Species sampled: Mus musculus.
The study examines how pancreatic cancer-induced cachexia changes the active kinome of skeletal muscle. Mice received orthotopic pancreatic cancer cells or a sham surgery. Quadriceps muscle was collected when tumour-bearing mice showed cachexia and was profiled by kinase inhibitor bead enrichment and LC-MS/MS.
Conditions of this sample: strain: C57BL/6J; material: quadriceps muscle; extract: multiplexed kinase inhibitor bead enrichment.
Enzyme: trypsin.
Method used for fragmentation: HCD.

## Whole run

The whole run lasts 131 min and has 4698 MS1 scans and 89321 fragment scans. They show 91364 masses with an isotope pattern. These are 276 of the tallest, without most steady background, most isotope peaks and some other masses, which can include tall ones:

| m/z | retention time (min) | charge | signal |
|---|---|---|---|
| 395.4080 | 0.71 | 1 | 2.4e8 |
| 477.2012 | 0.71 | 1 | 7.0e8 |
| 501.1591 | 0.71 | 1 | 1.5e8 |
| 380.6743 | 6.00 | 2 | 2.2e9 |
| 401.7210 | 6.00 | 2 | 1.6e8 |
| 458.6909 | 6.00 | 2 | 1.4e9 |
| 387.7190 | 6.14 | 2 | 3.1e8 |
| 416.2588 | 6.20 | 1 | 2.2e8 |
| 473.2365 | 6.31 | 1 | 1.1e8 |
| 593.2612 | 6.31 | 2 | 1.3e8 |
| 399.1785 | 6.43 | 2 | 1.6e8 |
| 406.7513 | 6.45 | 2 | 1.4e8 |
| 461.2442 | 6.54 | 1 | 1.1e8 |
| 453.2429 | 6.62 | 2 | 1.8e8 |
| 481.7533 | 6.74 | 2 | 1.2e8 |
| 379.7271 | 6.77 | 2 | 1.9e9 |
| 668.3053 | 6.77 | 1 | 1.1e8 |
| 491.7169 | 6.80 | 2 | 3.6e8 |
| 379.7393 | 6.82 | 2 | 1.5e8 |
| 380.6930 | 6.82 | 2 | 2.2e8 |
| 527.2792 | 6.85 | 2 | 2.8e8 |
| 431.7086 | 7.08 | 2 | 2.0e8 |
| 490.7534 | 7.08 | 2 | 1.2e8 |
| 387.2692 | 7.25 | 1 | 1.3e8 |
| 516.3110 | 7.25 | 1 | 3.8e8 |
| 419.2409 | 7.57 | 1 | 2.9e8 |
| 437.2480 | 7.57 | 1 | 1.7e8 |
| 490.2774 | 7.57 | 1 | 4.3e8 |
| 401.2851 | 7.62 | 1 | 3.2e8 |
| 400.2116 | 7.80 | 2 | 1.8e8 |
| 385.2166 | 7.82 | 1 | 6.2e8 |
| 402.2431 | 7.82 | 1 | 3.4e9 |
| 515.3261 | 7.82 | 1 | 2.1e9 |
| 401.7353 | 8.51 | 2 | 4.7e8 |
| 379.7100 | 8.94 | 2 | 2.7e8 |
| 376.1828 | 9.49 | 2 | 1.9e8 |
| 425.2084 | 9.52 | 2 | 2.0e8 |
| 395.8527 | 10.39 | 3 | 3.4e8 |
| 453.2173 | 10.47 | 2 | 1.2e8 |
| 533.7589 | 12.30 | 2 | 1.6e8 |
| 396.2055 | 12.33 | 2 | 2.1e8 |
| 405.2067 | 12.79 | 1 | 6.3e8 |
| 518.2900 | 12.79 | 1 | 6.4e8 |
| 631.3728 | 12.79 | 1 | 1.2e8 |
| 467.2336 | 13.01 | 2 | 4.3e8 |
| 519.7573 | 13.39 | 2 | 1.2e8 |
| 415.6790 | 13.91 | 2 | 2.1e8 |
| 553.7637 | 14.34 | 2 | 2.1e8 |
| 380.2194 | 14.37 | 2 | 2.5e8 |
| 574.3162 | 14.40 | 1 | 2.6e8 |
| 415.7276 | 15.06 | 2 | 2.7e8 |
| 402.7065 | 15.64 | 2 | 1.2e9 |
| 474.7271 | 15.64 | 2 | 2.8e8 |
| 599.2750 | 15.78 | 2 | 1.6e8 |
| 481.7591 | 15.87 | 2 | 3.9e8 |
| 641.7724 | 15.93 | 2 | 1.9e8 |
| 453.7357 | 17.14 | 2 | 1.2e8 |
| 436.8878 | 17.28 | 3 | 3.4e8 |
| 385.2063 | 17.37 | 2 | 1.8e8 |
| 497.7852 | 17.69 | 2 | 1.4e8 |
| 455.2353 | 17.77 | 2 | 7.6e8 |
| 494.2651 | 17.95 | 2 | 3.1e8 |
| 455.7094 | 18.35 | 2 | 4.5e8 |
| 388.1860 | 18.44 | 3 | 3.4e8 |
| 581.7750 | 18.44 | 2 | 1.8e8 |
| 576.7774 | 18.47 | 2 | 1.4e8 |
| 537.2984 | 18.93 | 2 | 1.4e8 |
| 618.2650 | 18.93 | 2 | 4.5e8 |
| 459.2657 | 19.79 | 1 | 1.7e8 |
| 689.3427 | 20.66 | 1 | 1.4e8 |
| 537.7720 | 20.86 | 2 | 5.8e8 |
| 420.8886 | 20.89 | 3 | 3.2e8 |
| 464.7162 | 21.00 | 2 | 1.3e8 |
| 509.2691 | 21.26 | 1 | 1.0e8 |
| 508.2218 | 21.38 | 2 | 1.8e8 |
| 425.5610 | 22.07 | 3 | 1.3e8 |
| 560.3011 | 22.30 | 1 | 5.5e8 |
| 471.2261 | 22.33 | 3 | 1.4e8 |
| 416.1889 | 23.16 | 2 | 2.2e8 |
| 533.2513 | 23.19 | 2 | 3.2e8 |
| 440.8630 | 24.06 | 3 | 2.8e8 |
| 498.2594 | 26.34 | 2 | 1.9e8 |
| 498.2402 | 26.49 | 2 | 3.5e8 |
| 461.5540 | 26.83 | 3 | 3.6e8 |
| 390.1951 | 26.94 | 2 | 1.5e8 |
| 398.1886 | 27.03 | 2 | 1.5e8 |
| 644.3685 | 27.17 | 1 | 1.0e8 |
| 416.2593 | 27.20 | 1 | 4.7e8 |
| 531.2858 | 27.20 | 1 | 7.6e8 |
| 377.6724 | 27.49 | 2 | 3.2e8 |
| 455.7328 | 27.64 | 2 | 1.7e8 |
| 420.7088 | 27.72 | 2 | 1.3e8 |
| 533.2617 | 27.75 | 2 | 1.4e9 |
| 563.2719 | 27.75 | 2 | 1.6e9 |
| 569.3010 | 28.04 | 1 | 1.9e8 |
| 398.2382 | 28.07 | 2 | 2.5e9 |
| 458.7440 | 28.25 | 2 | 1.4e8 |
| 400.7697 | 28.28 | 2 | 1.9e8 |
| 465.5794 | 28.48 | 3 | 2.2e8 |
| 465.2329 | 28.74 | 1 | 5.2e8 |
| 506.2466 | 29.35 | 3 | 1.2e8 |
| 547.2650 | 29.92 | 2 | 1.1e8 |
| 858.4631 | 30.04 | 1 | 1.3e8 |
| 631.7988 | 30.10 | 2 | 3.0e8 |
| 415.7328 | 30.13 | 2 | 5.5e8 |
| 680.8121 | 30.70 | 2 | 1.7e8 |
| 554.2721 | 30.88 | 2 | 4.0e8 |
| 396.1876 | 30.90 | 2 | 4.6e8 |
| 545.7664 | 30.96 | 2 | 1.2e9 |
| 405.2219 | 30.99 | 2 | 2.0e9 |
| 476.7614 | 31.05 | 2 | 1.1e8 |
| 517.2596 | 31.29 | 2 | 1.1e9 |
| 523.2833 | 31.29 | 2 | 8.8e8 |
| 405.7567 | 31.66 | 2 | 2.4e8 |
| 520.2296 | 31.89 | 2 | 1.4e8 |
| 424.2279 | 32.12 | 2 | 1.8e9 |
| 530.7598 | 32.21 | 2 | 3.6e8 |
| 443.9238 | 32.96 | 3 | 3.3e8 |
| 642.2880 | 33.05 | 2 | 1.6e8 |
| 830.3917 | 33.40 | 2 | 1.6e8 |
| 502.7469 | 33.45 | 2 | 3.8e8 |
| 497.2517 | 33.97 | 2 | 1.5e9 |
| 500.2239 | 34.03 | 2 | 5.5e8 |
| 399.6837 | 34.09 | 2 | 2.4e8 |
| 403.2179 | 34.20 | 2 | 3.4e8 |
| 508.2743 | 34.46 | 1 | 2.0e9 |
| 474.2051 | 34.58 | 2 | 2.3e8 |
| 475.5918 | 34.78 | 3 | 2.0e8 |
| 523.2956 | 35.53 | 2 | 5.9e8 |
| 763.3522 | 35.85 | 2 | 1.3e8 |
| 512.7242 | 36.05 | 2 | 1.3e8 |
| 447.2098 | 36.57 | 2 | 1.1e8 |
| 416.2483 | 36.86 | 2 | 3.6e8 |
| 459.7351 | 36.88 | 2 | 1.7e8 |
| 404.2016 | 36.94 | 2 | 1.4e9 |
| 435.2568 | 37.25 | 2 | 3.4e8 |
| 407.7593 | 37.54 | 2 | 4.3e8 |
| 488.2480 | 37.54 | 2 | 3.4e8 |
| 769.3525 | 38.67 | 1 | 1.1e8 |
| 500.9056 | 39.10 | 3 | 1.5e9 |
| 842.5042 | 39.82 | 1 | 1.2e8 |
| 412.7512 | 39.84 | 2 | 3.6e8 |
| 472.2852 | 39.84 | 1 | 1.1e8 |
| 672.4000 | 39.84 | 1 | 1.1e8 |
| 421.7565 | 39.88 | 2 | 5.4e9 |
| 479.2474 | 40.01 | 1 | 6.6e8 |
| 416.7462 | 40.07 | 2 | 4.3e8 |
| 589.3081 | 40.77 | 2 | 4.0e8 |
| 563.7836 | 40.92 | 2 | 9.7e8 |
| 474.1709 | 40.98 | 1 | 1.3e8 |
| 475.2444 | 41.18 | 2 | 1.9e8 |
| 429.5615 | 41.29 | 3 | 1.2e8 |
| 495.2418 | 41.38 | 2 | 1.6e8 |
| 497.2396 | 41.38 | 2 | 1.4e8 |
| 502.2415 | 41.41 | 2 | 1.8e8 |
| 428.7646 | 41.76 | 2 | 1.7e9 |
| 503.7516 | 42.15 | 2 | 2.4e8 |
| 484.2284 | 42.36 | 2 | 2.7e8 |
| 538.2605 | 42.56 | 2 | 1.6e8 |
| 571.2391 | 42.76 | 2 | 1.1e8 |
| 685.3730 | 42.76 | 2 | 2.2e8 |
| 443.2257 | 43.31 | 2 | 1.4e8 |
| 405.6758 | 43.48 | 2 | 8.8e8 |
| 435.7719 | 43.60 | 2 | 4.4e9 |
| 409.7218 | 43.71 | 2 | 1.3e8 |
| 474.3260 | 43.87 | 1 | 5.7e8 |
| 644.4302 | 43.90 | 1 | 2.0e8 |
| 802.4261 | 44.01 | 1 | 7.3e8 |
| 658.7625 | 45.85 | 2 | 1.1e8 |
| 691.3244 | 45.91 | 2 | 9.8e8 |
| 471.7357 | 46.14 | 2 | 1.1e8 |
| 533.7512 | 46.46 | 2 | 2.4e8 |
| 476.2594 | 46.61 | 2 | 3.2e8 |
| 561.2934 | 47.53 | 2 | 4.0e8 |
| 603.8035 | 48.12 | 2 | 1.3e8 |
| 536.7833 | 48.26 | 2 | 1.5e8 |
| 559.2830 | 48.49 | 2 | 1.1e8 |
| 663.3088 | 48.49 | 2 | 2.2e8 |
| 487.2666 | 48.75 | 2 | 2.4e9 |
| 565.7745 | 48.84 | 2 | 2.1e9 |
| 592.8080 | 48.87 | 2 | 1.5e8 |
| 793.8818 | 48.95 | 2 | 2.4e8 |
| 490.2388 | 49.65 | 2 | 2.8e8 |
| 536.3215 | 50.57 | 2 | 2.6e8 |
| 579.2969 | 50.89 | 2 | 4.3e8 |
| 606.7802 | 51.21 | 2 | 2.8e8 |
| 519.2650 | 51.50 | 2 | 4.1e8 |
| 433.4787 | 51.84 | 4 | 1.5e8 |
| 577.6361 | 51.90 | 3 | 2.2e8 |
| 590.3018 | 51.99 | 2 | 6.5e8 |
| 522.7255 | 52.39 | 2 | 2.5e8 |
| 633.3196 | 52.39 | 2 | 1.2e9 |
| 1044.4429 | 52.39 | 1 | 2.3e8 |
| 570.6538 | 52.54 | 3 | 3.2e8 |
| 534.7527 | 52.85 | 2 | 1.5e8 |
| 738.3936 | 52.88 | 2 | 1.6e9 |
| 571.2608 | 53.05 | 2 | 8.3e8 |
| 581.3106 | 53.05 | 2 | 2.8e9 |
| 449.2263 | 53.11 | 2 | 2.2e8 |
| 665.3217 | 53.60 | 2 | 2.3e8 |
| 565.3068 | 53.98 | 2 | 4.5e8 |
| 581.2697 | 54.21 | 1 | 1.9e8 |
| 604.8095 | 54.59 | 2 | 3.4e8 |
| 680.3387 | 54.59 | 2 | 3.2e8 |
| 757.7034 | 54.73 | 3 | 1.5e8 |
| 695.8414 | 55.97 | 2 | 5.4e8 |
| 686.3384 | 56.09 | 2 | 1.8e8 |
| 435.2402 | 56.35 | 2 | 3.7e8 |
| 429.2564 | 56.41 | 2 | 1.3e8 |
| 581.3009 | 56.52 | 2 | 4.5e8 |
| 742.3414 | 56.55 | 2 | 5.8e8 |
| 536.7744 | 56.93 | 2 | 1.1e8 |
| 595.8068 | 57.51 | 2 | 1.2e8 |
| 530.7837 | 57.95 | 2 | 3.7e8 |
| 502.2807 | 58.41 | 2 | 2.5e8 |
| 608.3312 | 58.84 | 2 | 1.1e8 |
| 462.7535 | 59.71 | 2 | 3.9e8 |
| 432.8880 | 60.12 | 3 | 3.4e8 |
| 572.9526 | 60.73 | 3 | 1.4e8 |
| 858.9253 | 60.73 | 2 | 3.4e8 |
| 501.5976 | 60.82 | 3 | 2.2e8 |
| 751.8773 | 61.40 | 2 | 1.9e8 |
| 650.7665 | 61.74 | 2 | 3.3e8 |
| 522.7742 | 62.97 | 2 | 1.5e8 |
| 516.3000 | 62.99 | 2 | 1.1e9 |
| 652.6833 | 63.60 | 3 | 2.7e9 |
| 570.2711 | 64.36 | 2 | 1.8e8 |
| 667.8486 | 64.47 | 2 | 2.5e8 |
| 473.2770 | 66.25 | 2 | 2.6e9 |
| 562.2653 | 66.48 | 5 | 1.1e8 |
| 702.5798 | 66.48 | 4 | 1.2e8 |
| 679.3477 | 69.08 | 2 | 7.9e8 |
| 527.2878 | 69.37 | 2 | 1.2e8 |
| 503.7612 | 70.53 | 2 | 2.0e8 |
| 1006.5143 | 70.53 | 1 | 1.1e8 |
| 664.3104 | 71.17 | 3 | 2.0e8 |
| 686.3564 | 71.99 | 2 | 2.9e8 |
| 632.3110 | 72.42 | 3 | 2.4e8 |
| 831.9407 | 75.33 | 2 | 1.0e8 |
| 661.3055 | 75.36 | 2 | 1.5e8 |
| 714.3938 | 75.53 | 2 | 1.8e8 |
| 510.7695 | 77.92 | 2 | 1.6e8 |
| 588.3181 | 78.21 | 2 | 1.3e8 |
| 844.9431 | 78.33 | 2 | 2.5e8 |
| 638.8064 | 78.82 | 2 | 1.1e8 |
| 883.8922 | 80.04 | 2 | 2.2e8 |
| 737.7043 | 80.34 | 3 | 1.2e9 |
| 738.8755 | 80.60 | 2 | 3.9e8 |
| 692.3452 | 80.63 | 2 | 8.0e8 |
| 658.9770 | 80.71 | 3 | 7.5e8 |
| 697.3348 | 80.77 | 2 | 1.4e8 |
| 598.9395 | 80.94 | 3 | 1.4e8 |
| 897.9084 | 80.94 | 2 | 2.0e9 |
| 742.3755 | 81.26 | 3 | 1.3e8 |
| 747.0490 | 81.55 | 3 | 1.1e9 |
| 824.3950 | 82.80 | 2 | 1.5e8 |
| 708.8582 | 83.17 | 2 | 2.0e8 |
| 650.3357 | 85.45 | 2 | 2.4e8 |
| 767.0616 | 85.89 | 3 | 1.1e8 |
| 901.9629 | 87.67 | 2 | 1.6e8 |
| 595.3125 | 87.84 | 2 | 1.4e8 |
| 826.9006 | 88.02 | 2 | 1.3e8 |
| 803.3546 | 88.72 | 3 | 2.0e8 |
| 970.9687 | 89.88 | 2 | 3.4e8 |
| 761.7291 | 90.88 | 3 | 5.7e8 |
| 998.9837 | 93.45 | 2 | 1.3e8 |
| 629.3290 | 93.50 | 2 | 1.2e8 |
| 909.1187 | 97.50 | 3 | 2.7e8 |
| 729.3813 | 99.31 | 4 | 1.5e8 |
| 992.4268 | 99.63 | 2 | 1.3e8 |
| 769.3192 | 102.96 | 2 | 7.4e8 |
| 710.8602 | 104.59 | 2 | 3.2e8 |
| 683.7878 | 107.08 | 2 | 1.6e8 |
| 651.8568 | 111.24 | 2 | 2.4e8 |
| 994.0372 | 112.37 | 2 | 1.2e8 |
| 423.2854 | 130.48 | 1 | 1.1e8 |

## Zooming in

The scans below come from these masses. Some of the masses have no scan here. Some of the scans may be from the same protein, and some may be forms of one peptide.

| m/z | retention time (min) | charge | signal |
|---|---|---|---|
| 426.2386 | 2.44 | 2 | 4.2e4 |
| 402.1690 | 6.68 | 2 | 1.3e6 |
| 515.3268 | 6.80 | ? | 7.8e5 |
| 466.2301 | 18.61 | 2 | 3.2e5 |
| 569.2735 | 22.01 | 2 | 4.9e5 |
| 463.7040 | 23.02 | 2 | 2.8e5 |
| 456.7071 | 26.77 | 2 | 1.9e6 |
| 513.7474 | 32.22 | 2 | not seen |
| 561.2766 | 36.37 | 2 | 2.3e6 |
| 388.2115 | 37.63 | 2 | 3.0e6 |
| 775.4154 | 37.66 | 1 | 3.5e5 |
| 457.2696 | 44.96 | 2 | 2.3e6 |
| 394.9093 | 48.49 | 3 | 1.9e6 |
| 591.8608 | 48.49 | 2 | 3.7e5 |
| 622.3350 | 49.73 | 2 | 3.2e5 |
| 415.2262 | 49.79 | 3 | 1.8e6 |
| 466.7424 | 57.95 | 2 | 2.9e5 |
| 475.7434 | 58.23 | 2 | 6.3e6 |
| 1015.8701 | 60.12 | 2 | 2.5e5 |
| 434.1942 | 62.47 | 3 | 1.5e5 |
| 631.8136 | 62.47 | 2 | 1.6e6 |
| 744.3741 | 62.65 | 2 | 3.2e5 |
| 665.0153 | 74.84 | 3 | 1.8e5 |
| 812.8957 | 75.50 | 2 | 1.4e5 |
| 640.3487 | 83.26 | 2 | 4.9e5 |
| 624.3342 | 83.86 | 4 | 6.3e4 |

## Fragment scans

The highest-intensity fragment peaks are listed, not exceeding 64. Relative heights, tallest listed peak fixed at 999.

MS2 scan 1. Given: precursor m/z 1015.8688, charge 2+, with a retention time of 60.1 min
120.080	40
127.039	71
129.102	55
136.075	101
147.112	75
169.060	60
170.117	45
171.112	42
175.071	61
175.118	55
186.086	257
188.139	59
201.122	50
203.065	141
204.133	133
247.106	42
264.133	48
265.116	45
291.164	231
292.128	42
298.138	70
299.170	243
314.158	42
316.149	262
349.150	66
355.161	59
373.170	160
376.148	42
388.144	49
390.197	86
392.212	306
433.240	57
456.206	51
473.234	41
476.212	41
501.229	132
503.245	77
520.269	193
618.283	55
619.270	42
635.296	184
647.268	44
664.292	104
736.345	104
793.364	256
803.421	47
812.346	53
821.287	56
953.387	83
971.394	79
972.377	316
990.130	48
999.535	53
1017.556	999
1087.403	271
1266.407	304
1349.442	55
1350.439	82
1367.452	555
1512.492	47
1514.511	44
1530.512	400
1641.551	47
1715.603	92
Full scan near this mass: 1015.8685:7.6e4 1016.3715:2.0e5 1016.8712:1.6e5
Assignment: SDIGQYTC(cam)DC(cam)GTDQTSGK with a calcium ion in place of two protons (+37.947 Da) (unlocalised) 0.90
Labelled peaks:
129.102: y1-H2O+
136.075: Y immonium
147.112: y1+
171.112: int. IG
175.071: a2+
186.086: int. GQ
203.065: b2+
204.133: y2+
247.106: int. YT-H2O
264.133: int. QY-CO
265.116: int. YT
291.164: y3+
292.128: int. QY
298.138: b3-H2O+
299.170: int. IGQ
316.149: b3+
349.150: int. GQY
355.161: b4-H2O+
373.170: b4+
392.212: y4+
473.234: a5+
501.229: b5+
503.245: y5-NH3+
520.269: y5+
635.296: y6+
647.268: b6-NH3+
664.292: b6+
736.345: y7+
793.364: y8+
953.387: y9+
1266.407: y11+
1349.442: y12-H2O+
1350.439: y12-H2O+ isotope
1367.452: y12+
1512.492: y13-H2O+
1530.512: y13+
1641.551: y14-NH3+
1715.603: y15+

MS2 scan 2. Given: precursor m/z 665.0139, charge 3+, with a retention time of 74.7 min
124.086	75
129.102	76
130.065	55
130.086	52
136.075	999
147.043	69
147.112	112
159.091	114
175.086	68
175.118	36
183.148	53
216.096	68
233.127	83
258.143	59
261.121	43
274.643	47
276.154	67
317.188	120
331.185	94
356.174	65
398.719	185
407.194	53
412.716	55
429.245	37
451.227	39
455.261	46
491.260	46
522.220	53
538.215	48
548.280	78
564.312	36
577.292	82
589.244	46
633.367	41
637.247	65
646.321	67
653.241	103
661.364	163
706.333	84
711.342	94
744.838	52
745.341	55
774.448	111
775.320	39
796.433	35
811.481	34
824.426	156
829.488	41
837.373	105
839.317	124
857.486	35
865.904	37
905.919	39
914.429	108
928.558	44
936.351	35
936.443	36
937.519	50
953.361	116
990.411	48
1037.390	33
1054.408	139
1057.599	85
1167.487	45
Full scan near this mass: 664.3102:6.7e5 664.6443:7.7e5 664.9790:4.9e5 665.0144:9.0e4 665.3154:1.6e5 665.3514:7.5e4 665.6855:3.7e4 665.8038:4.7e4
Assignment: LVRPLYSVEVMETETAR 0.90
Labelled peaks:
136.075: Y immonium
175.118: y1+
577.292: y5+
706.333: y6+
811.481: b7-H2O+
829.488: b7+
837.373: y7+
928.558: b8+
936.443: y8+
1057.599: b9+

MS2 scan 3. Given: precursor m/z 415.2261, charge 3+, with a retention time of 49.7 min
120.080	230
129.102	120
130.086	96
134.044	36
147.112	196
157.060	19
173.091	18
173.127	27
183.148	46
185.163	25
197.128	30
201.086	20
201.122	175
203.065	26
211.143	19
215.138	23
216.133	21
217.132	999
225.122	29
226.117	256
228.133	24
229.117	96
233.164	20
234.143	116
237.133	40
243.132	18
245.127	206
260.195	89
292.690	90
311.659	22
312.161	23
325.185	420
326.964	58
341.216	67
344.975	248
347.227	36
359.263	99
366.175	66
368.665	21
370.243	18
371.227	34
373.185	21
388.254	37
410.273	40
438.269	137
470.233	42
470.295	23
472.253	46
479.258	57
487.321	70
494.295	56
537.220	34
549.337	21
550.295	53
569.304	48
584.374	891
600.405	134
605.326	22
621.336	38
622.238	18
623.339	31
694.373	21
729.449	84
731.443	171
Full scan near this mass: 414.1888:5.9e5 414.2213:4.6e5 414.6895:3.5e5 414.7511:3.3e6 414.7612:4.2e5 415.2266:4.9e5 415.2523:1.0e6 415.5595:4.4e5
Assignment: VHELAAEFISK 0.99
Labelled peaks:
120.080: F immonium
129.102: y1-H2O+
130.086: y1-NH3+
147.112: y1+
216.133: y2-H2O+
234.143: y2+
237.133: b2+
347.227: y3+
366.175: b3+
479.258: b4+
494.295: y4+
550.295: b5+
605.326: y5-H2O+
621.336: b6+
623.339: y5+
694.373: y6+

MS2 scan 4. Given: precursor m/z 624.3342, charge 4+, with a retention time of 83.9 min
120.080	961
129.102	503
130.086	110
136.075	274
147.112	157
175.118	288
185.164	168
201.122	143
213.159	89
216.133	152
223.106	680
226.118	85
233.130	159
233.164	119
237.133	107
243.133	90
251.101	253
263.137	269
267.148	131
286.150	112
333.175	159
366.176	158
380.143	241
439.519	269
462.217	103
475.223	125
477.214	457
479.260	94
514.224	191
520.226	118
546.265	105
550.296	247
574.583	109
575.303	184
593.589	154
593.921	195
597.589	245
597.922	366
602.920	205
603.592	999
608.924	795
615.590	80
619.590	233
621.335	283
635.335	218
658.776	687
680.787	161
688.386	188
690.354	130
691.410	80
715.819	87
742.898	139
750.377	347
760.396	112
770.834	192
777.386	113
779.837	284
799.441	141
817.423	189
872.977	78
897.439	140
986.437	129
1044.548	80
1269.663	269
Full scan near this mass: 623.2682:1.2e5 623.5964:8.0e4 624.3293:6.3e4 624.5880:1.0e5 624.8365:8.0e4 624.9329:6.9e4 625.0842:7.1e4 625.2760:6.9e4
Against scan 3, the neutral mass is about 1250.65 Da heavier. The peaks in common include that scan's b2+, b3+, b4+, b5+, b6+ and y1+.
Assignment: VHELAAEFISKPQNLEILEGEK 0.99
Labelled peaks:
120.080: F immonium
129.102: y1-H2O+
130.086: y1-NH3+
147.112: y1+
237.133: b2+
333.175: y3+
366.176: b3+
462.217: y4+
479.260: b4+
550.296: b5+
575.303: y5+
621.335: b6+
635.335: y11++
688.386: y6+
742.898: y13++
750.377: b7+
799.441: y14++
817.423: y7+
872.977: y15++
897.439: b8+
1044.548: y9+
1269.663: y11+

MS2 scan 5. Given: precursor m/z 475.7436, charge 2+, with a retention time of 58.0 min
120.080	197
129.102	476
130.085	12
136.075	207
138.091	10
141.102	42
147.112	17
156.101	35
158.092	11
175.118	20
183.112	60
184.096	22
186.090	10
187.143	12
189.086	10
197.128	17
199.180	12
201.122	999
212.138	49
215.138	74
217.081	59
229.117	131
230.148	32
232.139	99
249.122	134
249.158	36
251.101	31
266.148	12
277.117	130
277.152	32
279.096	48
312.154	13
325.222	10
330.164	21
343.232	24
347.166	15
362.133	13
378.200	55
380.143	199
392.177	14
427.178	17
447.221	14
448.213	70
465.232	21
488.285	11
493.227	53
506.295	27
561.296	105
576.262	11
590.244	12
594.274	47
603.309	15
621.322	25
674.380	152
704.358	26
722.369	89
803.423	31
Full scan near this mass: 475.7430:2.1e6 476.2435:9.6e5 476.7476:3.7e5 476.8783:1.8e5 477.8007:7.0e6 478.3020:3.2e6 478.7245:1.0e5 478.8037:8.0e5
Assignment: FEILTDGR 0.90
Labelled peaks:
120.080: F immonium
158.092: y1-NH3+
175.118: y1+
232.139: y2+
249.122: a2+
277.117: b2+
312.154: int. LTD-H2O
330.164: int. LTD
347.166: y3+
448.213: y4+
561.296: y5+
674.380: y6+
803.423: y7+

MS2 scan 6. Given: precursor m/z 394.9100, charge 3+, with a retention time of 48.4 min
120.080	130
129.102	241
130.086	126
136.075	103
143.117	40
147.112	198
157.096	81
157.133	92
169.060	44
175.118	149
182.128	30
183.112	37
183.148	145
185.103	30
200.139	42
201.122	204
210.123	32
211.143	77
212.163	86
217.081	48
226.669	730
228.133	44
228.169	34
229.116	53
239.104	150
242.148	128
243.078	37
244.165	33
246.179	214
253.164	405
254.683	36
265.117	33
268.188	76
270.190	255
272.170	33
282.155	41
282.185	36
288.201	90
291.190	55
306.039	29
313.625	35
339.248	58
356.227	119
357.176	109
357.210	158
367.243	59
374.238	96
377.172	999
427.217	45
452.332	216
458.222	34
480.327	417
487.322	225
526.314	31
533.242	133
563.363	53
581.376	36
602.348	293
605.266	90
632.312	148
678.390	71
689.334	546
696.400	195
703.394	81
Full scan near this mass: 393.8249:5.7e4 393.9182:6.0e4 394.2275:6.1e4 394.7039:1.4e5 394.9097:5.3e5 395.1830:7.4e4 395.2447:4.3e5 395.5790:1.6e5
Assignment: LRPLTDLQVK 0.99
Labelled peaks:
129.102: y1-H2O+
130.086: y1-NH3+
147.112: y1+
175.118: b3-H2O++
228.169: y2-H2O+
244.165: y4++
246.179: y2+
253.164: b2-NH3+
270.190: b2+
282.185: b5-H2O++
291.190: b5++
339.248: a3+
356.227: y3-H2O+
357.176: int. DLQ
357.210: y3-NH3+
367.243: b3+
374.238: y3+
427.217: int. PLTD
452.332: a4+
458.222: int. TDLQ
480.327: b4+
487.322: y4+
526.314: y9-H2O++
563.363: b5-H2O+
581.376: b5+
602.348: y5+
678.390: b6-H2O+
696.400: b6+
703.394: y6+

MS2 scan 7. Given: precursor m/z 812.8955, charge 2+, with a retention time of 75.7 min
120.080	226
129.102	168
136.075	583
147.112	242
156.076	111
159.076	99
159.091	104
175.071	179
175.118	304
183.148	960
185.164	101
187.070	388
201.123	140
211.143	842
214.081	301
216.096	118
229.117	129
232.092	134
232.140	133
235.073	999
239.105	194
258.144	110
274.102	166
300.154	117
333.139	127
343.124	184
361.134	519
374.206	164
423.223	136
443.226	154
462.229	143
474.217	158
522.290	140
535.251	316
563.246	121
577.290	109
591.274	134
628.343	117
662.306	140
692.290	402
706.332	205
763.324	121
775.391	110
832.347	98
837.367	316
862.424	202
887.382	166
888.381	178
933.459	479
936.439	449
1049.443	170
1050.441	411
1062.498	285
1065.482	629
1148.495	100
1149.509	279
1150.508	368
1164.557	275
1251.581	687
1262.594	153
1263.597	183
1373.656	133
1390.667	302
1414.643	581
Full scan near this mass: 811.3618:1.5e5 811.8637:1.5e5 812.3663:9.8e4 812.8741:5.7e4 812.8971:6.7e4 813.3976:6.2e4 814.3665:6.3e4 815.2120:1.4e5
Relative to scan 2, the neutral mass is about 368.24 Da lighter. The peaks in common include scan 2's y1+, y5+, y6+, y7+ and y8+.
Assignment: PLYSVEVMETETAR 0.99
Labelled peaks:
136.075: Y immonium
175.118: y1+
183.148: a2+
211.143: b2+
374.206: b3+
443.226: b4-H2O+
577.290: y5+
706.332: y6+
837.367: y7+
936.439: y8+
1065.482: y9+
1164.557: y10+
1251.581: y11+
1414.643: y12+

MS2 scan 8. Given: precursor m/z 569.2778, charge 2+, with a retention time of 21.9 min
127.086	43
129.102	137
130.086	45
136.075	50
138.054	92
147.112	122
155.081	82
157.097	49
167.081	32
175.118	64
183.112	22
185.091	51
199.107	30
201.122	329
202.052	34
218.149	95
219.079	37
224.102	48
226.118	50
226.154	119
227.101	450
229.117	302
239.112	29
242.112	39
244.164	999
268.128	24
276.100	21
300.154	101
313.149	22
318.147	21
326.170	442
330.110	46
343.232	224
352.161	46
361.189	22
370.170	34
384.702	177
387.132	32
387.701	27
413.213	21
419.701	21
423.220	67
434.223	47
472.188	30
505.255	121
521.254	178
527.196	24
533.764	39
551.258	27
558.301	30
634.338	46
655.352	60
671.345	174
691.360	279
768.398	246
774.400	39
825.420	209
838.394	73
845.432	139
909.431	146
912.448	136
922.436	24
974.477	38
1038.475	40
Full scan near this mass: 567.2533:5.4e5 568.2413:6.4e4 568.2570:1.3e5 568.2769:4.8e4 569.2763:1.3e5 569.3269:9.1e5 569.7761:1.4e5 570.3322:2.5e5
Assignment: VEAM(ox)GISSEAK 0.99
Labelled peaks:
129.102: y1-H2O+
130.086: y1-NH3+
147.112: y1+
201.122: a2+
218.149: y2+
229.117: b2+
276.100: int. AM(ox)G
300.154: b3+
318.147: int. M(ox)GI
387.701: y8-CH4SO++
419.701: y8++
434.223: y4+
521.254: y5+
634.338: y6+
691.360: y7+
774.400: y8-CH4SO+
838.394: y8+
845.432: y9-CH4SO+
909.431: y9+
974.477: y10-CH4SO+
1038.475: y10+

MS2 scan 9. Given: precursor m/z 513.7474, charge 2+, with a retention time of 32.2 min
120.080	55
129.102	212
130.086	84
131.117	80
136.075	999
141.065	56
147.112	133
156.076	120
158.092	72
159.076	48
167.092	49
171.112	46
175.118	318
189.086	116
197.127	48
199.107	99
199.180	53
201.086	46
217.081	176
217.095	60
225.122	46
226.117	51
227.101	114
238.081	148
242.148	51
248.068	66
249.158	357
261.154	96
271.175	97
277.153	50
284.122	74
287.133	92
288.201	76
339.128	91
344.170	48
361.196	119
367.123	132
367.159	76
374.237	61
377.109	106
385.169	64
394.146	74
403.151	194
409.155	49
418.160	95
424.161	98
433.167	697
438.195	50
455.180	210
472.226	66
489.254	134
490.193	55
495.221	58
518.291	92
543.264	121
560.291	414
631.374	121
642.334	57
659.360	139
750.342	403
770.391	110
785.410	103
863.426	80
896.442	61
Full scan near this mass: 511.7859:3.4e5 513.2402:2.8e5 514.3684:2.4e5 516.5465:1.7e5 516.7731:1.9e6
Assignment: YLSC(cam)ELNK 0.75; alternatively other 0.25
Labelled peaks:
129.102: y1-H2O+
130.086: y1-NH3+
136.075: Y immonium
147.112: y1+
249.158: a2+
261.154: y2+
277.153: b2+
367.159: y6-NH3++
374.237: y3+
377.109: int. SC(cam)E
490.193: int. LSC(cam)E
750.342: y6+
863.426: y7+

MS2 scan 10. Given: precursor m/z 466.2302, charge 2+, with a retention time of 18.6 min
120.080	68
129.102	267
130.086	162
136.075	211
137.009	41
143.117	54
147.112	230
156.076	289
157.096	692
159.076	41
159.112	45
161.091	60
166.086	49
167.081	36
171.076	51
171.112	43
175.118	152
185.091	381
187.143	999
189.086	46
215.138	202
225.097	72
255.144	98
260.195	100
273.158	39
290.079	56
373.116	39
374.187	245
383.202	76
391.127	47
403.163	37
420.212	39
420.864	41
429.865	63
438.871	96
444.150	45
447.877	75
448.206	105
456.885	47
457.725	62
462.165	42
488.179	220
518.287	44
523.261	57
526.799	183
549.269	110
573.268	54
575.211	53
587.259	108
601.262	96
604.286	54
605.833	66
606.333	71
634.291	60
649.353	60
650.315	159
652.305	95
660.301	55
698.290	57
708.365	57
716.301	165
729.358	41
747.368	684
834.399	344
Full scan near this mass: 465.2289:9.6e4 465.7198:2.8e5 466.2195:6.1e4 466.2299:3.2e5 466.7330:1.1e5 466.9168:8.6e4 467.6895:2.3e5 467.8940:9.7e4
Assignment: PSPTC(cam)EIK 0.99
Labelled peaks:
129.102: y1-H2O+
130.086: y1-NH3+
147.112: y1+
157.096: a2+
167.081: b2-H2O+
185.091: b2+
260.195: y2+
373.116: int. TC(cam)E-H2O
374.187: y6++
391.127: int. TC(cam)E
403.163: int. C(cam)EI
488.179: int. PTC(cam)E
549.269: y4+
601.262: int. PTC(cam)EI
650.315: y5+
729.358: y6-H2O+
747.368: y6+
834.399: y7+

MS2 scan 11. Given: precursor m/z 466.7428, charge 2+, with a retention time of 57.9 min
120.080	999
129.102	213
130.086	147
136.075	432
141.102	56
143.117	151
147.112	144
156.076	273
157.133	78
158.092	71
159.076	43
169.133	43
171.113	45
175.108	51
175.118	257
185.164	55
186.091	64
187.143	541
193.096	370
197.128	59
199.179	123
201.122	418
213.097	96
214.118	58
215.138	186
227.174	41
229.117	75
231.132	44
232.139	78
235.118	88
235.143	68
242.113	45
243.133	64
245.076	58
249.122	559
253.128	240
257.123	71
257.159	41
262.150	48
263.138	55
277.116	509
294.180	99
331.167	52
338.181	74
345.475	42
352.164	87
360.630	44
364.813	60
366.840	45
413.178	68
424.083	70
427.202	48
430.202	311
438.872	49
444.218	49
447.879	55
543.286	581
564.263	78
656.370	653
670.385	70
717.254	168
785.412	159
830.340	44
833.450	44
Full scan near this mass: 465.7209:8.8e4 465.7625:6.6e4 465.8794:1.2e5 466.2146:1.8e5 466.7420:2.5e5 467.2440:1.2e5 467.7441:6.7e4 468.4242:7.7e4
Compared with scan 5, this peptide measures about 18.00 Da lighter. Shared peaks include that scan's b2+, y1+ and y2+. Shifted by that mass: that scan's y4+ to 430.202, y5+ to 543.286, y6+ to 656.370, y7+ to 785.412.
Assignment: FEILTD(-h2o)GR 0.65; alternatively FEILT(-h2o)DGR 0.25
The site of the modification is ambiguous.
Labelled peaks under the best match:
120.080: F immonium
158.092: y1-NH3+
175.118: y1+
187.143: int. LT-CO
197.128: int. LT-H2O
199.179: int. IL-CO
215.138: int. LT
227.174: int. IL
232.139: y2+
243.133: int. EI
249.122: a2+
263.138: y5-H2O++
277.116: b2+
413.178: y4-NH3+
430.202: y4+
543.286: y5+
656.370: y6+
785.412: y7+

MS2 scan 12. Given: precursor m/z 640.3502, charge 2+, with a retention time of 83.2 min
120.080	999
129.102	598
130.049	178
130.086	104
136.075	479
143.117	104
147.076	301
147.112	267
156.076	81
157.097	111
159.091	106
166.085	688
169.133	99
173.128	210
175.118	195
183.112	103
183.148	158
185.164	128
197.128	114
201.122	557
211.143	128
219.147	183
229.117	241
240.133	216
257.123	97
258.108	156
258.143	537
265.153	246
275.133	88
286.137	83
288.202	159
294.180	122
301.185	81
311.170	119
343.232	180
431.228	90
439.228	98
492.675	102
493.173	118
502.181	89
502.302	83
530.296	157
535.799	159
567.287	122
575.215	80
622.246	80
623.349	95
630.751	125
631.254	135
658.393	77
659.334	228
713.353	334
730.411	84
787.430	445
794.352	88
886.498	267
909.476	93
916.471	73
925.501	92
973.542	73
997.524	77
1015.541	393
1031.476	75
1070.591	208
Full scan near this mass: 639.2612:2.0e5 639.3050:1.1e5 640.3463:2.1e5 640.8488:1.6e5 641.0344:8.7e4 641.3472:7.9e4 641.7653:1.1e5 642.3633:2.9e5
Assignment: VEKPLYGVEVF 0.99
Labelled peaks:
120.080: F immonium
136.075: Y immonium
166.085: y1+
201.122: a2+
229.117: b2+
265.153: y2+
286.137: int. GVE
431.228: int. PLYG
502.302: int. KPLY
530.296: int. PLYGV
659.334: int. PLYGVE
713.353: y6+
730.411: b6+
787.430: b7+
886.498: b8+
997.524: b9-H2O+
1015.541: b9+

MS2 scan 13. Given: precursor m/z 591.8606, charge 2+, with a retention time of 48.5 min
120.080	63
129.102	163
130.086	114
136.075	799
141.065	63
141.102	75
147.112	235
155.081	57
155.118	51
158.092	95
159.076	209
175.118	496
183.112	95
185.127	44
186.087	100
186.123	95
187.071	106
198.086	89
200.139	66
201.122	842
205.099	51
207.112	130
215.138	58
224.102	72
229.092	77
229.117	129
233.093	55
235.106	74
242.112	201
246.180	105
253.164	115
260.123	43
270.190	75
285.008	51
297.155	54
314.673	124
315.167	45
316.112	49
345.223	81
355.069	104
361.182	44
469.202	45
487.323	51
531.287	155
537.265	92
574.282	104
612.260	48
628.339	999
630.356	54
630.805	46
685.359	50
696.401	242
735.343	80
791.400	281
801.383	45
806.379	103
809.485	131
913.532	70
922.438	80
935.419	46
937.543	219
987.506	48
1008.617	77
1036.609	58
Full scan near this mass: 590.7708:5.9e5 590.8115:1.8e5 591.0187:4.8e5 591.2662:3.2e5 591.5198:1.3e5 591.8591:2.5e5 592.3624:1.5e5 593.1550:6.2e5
Same neutral mass as scan 6, at another charge and at about the same time. Recurring here: that scan's b2+, b6+, y1+, y2+ and y4+.
Assignment: LRPLTDLQVK 0.99
Labelled peaks:
129.102: y1-H2O+
130.086: y1-NH3+
147.112: y1+
246.180: y2+
253.164: b2-NH3+
270.190: b2+
487.323: y4+
696.401: b6+
809.485: b7+
913.532: y8+
937.543: b8+
1008.617: a9+
1036.609: b9+

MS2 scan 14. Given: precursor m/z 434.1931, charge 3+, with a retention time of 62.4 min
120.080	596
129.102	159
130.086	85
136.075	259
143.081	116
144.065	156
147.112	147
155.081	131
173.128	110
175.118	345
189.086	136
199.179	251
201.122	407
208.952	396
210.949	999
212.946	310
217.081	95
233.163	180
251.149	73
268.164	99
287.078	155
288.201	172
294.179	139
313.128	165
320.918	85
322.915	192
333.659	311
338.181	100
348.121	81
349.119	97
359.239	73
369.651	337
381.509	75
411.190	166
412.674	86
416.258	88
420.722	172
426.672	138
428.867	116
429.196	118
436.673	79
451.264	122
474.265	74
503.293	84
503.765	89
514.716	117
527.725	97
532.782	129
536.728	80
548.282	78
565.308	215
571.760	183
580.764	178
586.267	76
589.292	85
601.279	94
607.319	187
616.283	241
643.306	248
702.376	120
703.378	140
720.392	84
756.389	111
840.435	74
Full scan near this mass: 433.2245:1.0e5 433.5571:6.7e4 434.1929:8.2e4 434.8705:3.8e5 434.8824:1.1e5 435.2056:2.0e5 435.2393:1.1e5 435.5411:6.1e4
Assignment: DLSIDDTSQIR, carrying a calcium ion in place of two protons (+37.947 Da) at an undetermined site 0.40; alternatively other 0.60
Labelled peaks:
175.118: y1+
201.122: a2+
288.201: y2+
416.258: y3+
436.673: y7++
503.293: y4+
527.725: y9-H2O++
536.728: y9++

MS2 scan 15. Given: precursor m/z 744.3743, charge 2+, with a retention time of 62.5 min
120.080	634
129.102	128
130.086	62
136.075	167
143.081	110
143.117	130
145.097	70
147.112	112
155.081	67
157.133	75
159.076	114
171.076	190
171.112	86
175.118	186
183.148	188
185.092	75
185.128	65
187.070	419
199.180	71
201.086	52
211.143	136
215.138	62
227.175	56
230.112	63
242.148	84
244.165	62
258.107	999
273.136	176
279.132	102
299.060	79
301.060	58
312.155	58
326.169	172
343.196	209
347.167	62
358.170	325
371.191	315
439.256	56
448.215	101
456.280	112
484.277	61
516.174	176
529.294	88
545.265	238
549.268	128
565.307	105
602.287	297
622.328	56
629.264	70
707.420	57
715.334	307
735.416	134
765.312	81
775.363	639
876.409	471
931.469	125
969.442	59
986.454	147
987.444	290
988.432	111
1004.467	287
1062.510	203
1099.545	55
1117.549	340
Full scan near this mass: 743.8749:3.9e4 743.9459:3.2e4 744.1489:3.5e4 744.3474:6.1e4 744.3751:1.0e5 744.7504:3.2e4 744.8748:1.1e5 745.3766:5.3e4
Assignment: GEALLQTPEC(cam)EIK 0.99
Labelled peaks:
129.102: y1-H2O+
130.086: y1-NH3+
147.112: y1+
157.133: int. AL-CO
159.076: a2+
185.128: int. AL
187.070: b2+
199.180: int. LL-CO
201.086: int. EA
227.175: int. LL
230.112: a3+
242.148: int. LQ
258.107: b3+
343.196: a4+
371.191: b4+
456.280: a5+
484.277: b5+
516.174: int. PEC(cam)E
549.268: y4+
775.363: y6+
876.409: y7+
986.454: y8-H2O+
987.444: y8-NH3+
1004.467: y8+
1099.545: y9-H2O+
1117.549: y9+

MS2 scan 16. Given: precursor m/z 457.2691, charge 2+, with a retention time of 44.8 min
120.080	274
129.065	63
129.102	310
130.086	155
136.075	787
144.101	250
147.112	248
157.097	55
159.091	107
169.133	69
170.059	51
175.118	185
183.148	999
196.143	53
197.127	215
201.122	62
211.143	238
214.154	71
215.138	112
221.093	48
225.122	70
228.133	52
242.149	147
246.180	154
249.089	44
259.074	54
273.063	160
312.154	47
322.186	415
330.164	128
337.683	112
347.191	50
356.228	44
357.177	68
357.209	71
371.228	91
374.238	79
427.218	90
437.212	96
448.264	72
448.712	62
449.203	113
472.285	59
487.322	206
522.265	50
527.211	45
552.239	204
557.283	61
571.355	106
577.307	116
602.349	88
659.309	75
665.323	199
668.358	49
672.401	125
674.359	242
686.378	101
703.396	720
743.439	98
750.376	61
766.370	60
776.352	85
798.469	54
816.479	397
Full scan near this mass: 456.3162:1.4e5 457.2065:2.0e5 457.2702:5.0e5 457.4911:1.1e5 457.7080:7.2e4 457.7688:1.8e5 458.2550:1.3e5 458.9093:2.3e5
Against scan 13, this peptide measures about 269.18 Da lighter. The peaks in common include scan 13's y1+, y2+ and y4+. Moved by the same mass: that scan's b6+ to 427.218 (b4+ here), b8+ to 668.358 (b6+ here).
Assignment: PLTDLQVK 0.99
Labelled peaks:
129.102: y1-H2O+
130.086: y1-NH3+
147.112: y1+
183.148: a2+
211.143: b2+
246.180: y2+
312.154: int. LTD-H2O
330.164: int. LTD
356.228: y3-H2O+
357.177: int. DLQ
357.209: y3-NH3+
374.238: y3+
427.218: b4+
448.264: precursor-H2O++
487.322: y4+
602.349: y5+
668.358: b6+
703.396: y6+
798.469: y7-H2O+
816.479: y7+

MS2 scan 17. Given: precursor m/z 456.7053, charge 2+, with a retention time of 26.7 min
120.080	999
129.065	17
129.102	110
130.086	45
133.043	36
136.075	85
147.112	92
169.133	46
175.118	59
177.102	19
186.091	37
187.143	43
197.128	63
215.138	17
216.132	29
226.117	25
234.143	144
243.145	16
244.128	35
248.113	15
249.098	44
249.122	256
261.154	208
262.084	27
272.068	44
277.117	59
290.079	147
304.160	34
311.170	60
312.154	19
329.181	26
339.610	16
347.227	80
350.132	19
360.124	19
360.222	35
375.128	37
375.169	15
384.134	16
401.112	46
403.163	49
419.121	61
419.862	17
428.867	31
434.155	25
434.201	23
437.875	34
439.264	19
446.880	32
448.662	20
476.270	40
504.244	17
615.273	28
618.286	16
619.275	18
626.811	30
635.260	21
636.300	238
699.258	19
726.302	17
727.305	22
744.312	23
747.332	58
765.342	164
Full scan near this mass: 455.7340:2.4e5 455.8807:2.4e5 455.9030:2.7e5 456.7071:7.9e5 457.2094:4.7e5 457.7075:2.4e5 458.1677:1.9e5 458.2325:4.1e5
Assignment: FEC(cam)EISK 0.99
Labelled peaks:
120.080: F immonium
129.102: y1-H2O+
130.086: y1-NH3+
133.043: C(cam) immonium
147.112: y1+
216.132: y2-H2O+
234.143: y2+
249.122: a2+
262.084: int. EC(cam)-CO
272.068: int. EC(cam)-H2O
277.117: b2+
290.079: int. EC(cam)
347.227: y3+
401.112: int. EC(cam)E-H2O
403.163: int. C(cam)EI
419.121: int. EC(cam)E
476.270: y4+
618.286: y5-H2O+
619.275: y5-NH3+
636.300: y5+
747.332: y6-H2O+
765.342: y6+

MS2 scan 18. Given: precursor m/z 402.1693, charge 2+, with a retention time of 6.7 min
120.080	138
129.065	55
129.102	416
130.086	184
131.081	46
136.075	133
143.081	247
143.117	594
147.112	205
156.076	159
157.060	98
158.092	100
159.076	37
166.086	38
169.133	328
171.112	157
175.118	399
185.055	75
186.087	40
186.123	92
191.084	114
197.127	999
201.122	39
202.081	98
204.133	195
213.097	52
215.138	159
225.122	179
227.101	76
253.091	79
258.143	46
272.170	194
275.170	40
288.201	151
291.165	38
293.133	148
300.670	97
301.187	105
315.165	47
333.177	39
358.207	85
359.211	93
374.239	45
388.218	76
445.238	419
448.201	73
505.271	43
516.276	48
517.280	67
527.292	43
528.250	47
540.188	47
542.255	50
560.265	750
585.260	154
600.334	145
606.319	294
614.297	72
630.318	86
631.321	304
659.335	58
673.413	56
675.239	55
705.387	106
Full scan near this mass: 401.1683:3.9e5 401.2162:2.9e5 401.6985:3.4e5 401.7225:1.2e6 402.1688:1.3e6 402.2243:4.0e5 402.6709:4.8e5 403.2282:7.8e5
Assignment: SMHDEGK 0.85; alternatively other 0.15
Labelled peaks:
129.102: y1-H2O+
130.086: y1-NH3+
147.112: y1+
186.123: y2-H2O+
191.084: a2+
204.133: y2+
293.133: y5++
315.165: y3-H2O+
333.177: y3+
448.201: y4+
585.260: y5+

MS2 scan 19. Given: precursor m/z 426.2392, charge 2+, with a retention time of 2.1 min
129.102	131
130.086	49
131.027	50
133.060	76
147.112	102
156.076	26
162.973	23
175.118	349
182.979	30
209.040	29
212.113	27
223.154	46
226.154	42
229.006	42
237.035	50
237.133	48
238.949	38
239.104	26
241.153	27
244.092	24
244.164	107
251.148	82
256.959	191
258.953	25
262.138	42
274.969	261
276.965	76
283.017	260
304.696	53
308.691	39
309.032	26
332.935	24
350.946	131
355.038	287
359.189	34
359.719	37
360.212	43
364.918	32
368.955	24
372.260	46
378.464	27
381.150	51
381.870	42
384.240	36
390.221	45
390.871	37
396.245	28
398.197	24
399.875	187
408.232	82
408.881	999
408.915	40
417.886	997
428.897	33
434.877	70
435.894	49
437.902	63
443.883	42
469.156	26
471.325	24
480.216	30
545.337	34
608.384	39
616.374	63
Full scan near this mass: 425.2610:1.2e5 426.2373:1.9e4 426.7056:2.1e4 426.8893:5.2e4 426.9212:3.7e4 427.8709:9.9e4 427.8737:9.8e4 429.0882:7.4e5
Assignment: DQHVKPK 0.90
Labelled peaks:
129.102: y1-H2O+
130.086: y1-NH3+
147.112: y1+
226.154: y2-H2O+
244.092: b2+
244.164: y2+
304.696: y5++
360.212: y6-NH3++
372.260: y3+
381.150: b3+
471.325: y4+
480.216: b4+
608.384: y5+

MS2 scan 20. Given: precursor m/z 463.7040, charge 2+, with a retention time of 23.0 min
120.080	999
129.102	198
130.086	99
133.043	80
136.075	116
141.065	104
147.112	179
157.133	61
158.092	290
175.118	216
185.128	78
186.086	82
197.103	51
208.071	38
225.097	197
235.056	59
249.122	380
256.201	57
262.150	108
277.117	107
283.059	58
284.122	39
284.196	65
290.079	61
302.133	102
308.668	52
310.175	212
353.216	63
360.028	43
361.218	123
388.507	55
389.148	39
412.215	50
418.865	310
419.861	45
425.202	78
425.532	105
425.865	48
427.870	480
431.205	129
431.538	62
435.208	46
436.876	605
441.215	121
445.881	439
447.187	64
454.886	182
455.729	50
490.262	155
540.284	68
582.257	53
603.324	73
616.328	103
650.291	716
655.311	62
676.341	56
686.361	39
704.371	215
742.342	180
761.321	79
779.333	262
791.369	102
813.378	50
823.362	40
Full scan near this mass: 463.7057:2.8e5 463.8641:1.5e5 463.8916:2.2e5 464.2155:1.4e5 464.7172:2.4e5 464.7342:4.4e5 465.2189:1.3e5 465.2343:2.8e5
Assignment: FEC(cam)EVSR 0.99
Labelled peaks:
120.080: F immonium
133.043: C(cam) immonium
158.092: y1-NH3+
175.118: y1+
249.122: a2+
262.150: y2+
277.117: b2+
361.218: y3+
389.148: int. C(cam)EV
490.262: y4+
650.291: y5+
761.321: y6-H2O+
779.333: y6+
Probable co-eluting peptide: NASDVMYK, 2+, precursor 464.21. Ions: y1+ 147.112, b2+ 186.086, y2+ 310.175, y3+ 441.215, y4+ 540.284, y5+ 655.311, y6+ 742.342, y7+ 813.378

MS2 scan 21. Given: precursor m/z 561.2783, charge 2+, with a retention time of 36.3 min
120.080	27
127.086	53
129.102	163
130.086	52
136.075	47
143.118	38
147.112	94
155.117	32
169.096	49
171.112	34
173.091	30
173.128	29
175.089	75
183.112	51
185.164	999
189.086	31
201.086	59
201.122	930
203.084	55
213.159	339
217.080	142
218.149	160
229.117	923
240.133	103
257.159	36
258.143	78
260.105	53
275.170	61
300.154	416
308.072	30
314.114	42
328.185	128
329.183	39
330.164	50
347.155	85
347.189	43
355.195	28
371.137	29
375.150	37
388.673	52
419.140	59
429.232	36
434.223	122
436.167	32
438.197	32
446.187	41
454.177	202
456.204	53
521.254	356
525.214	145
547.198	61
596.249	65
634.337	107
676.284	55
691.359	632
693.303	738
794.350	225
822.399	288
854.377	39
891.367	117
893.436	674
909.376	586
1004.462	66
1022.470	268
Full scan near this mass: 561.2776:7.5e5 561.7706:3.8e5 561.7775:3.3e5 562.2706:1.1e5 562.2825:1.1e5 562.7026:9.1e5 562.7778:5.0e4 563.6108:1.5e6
Against scan 8, this peptide measures about 16.00 Da lighter. The peaks in common include that scan's b2+, b3+, y1+, y2+, y4+, y5+, y6+ and y7+. Moved by the same mass: scan 8's y8+ to 822.399, y9+ to 893.436, y10+ to 1022.470.
Assignment: VEAMGISSEAK 0.99
Labelled peaks:
129.102: y1-H2O+
130.086: y1-NH3+
143.118: int. GI-CO
147.112: y1+
171.112: int. GI
173.091: int. EA-CO
175.089: int. AM-CO
189.086: int. SE-CO
201.086: int. EA
201.122: a2+
203.084: int. AM
217.080: int. SE
218.149: y2+
229.117: b2+
240.133: int. GIS-H2O
258.143: int. GIS
260.105: int. AMG
300.154: b3+
329.183: y3-H2O+
330.164: y3-NH3+
347.189: y3+
375.150: int. SSEA
434.223: y4+
521.254: y5+
634.337: y6+
691.359: y7+
822.399: y8+
893.436: y9+
1004.462: y10-H2O+
1022.470: y10+

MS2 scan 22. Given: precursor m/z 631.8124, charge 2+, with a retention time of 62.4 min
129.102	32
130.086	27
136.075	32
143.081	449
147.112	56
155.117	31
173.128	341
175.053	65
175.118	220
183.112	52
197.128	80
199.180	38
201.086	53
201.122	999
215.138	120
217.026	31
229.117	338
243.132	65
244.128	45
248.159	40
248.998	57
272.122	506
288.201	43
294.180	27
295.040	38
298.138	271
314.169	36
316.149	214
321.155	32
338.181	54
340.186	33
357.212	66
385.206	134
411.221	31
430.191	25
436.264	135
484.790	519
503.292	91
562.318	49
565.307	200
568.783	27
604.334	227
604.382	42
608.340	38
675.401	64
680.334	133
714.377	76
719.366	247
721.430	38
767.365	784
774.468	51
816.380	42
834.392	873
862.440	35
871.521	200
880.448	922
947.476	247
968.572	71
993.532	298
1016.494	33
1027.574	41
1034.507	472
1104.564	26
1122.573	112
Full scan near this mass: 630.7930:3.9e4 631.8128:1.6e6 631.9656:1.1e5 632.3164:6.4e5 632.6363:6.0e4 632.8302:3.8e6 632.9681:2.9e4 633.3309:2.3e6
Assignment: DLSIDDTSQIR 0.99
Labelled peaks:
175.118: y1+
201.122: a2+
229.117: b2+
288.201: y2+
298.138: b3-H2O+
316.149: b3+
411.221: b4-H2O+
503.292: y4+
604.334: y5+
719.366: y6+
816.380: y7-H2O+
834.392: y7+
947.476: y8+
1016.494: y9-H2O+
1034.507: y9+

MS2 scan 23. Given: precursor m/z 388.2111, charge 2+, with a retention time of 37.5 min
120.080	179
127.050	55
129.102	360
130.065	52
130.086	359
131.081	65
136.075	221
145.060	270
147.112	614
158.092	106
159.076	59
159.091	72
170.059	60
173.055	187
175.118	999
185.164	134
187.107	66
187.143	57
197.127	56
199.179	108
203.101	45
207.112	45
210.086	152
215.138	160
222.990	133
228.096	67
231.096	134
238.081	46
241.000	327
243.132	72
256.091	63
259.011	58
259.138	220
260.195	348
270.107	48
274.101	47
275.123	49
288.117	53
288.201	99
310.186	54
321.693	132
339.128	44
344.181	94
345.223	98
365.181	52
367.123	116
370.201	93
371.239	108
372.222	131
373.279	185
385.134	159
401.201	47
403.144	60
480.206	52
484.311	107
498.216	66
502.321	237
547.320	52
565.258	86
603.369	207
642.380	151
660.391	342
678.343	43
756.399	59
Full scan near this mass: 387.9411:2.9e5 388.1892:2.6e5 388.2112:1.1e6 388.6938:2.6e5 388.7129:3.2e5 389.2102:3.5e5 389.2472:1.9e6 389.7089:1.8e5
Assignment: N(deam)GTEILK 0.99
Labelled peaks:
129.102: y1-H2O+
130.086: y1-NH3+
145.060: a2+
147.112: y1+
173.055: b2+
256.091: b3-H2O+
260.195: y2+
270.107: int. GTE-H2O
274.101: b3+
288.117: int. GTE
321.693: y6-H2O++
344.181: int. TEI
373.279: y3+
385.134: b4-H2O+
401.201: int. GTEI
403.144: b4+
484.311: y4-H2O+
498.216: b5-H2O+
502.321: y4+
603.369: y5+
642.380: y6-H2O+
660.391: y6+

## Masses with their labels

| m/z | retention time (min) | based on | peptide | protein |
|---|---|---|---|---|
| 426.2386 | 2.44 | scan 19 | DQHVKPK | Ttn |
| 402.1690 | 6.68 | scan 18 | SMHDEGK | Ttn |
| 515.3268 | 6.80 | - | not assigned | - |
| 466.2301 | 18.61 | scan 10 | PSPTC(cam)EIK | Ttn |
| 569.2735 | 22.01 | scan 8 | VEAM(ox)GISSEAK | Ttn |
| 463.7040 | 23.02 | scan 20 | FEC(cam)EVSR | Ttn |
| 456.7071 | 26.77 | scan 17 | FEC(cam)EISK | Ttn |
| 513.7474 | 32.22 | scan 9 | YLSC(cam)ELNK (uncertain) | Ttn, if the peptide is right |
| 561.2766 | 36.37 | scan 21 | VEAMGISSEAK | Ttn |
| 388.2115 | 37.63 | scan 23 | N(deam)GTEILK | Ttn |
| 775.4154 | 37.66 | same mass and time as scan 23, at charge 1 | N(deam)GTEILK | Ttn |
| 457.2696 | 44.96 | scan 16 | PLTDLQVK | Ttn |
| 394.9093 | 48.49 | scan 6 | LRPLTDLQVK | Ttn |
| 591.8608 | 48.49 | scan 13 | LRPLTDLQVK | Ttn |
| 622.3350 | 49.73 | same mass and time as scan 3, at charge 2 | VHELAAEFISK | Ttn |
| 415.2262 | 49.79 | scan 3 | VHELAAEFISK | Ttn |
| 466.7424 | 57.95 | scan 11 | FEILTD(-h2o)GR (site uncertain) | Ttn |
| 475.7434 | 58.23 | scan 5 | FEILTDGR | Ttn |
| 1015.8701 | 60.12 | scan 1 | SDIGQYTC(cam)DC(cam)GTDQTSGK, carrying a calcium ion in place of two protons (+37.947 Da) at an undetermined site | Ttn |
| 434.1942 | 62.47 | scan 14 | DLSIDDTSQIR with a calcium ion in place of two protons (+37.947 Da); the site is not settled (only a guess) | Ttn, if the peptide is right |
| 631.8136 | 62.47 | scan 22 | DLSIDDTSQIR | Ttn |
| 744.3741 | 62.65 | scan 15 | GEALLQTPEC(cam)EIK | Ttn |
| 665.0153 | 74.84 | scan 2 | LVRPLYSVEVMETETAR | Ttn |
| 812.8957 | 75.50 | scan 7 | PLYSVEVMETETAR | Ttn |
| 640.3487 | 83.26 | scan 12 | VEKPLYGVEVF | Ttn |
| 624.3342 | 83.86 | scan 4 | VHELAAEFISKPQNLEILEGEK | Ttn |

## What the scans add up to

- Scans 1, 2, 3, 4, 5, 6, 7, 8, 10, 11, 12, 13, 15, 16, 17, 18, 19, 20, 21, 22 and 23: 18 peptides of Titin (Ttn, A2ASS6). These scans cover residues 13103-13109, 13227-13234, 13542-13552, 13648-13654, 13764-13770, 13778-13799, 13871-13888, 13898-13914, 13932-13944, 14109-14115, 14166-14175, 14182-14188, 14297-14304 and 14336-14357 of its 35213 residues. Scans 9 and 14 may belong here too.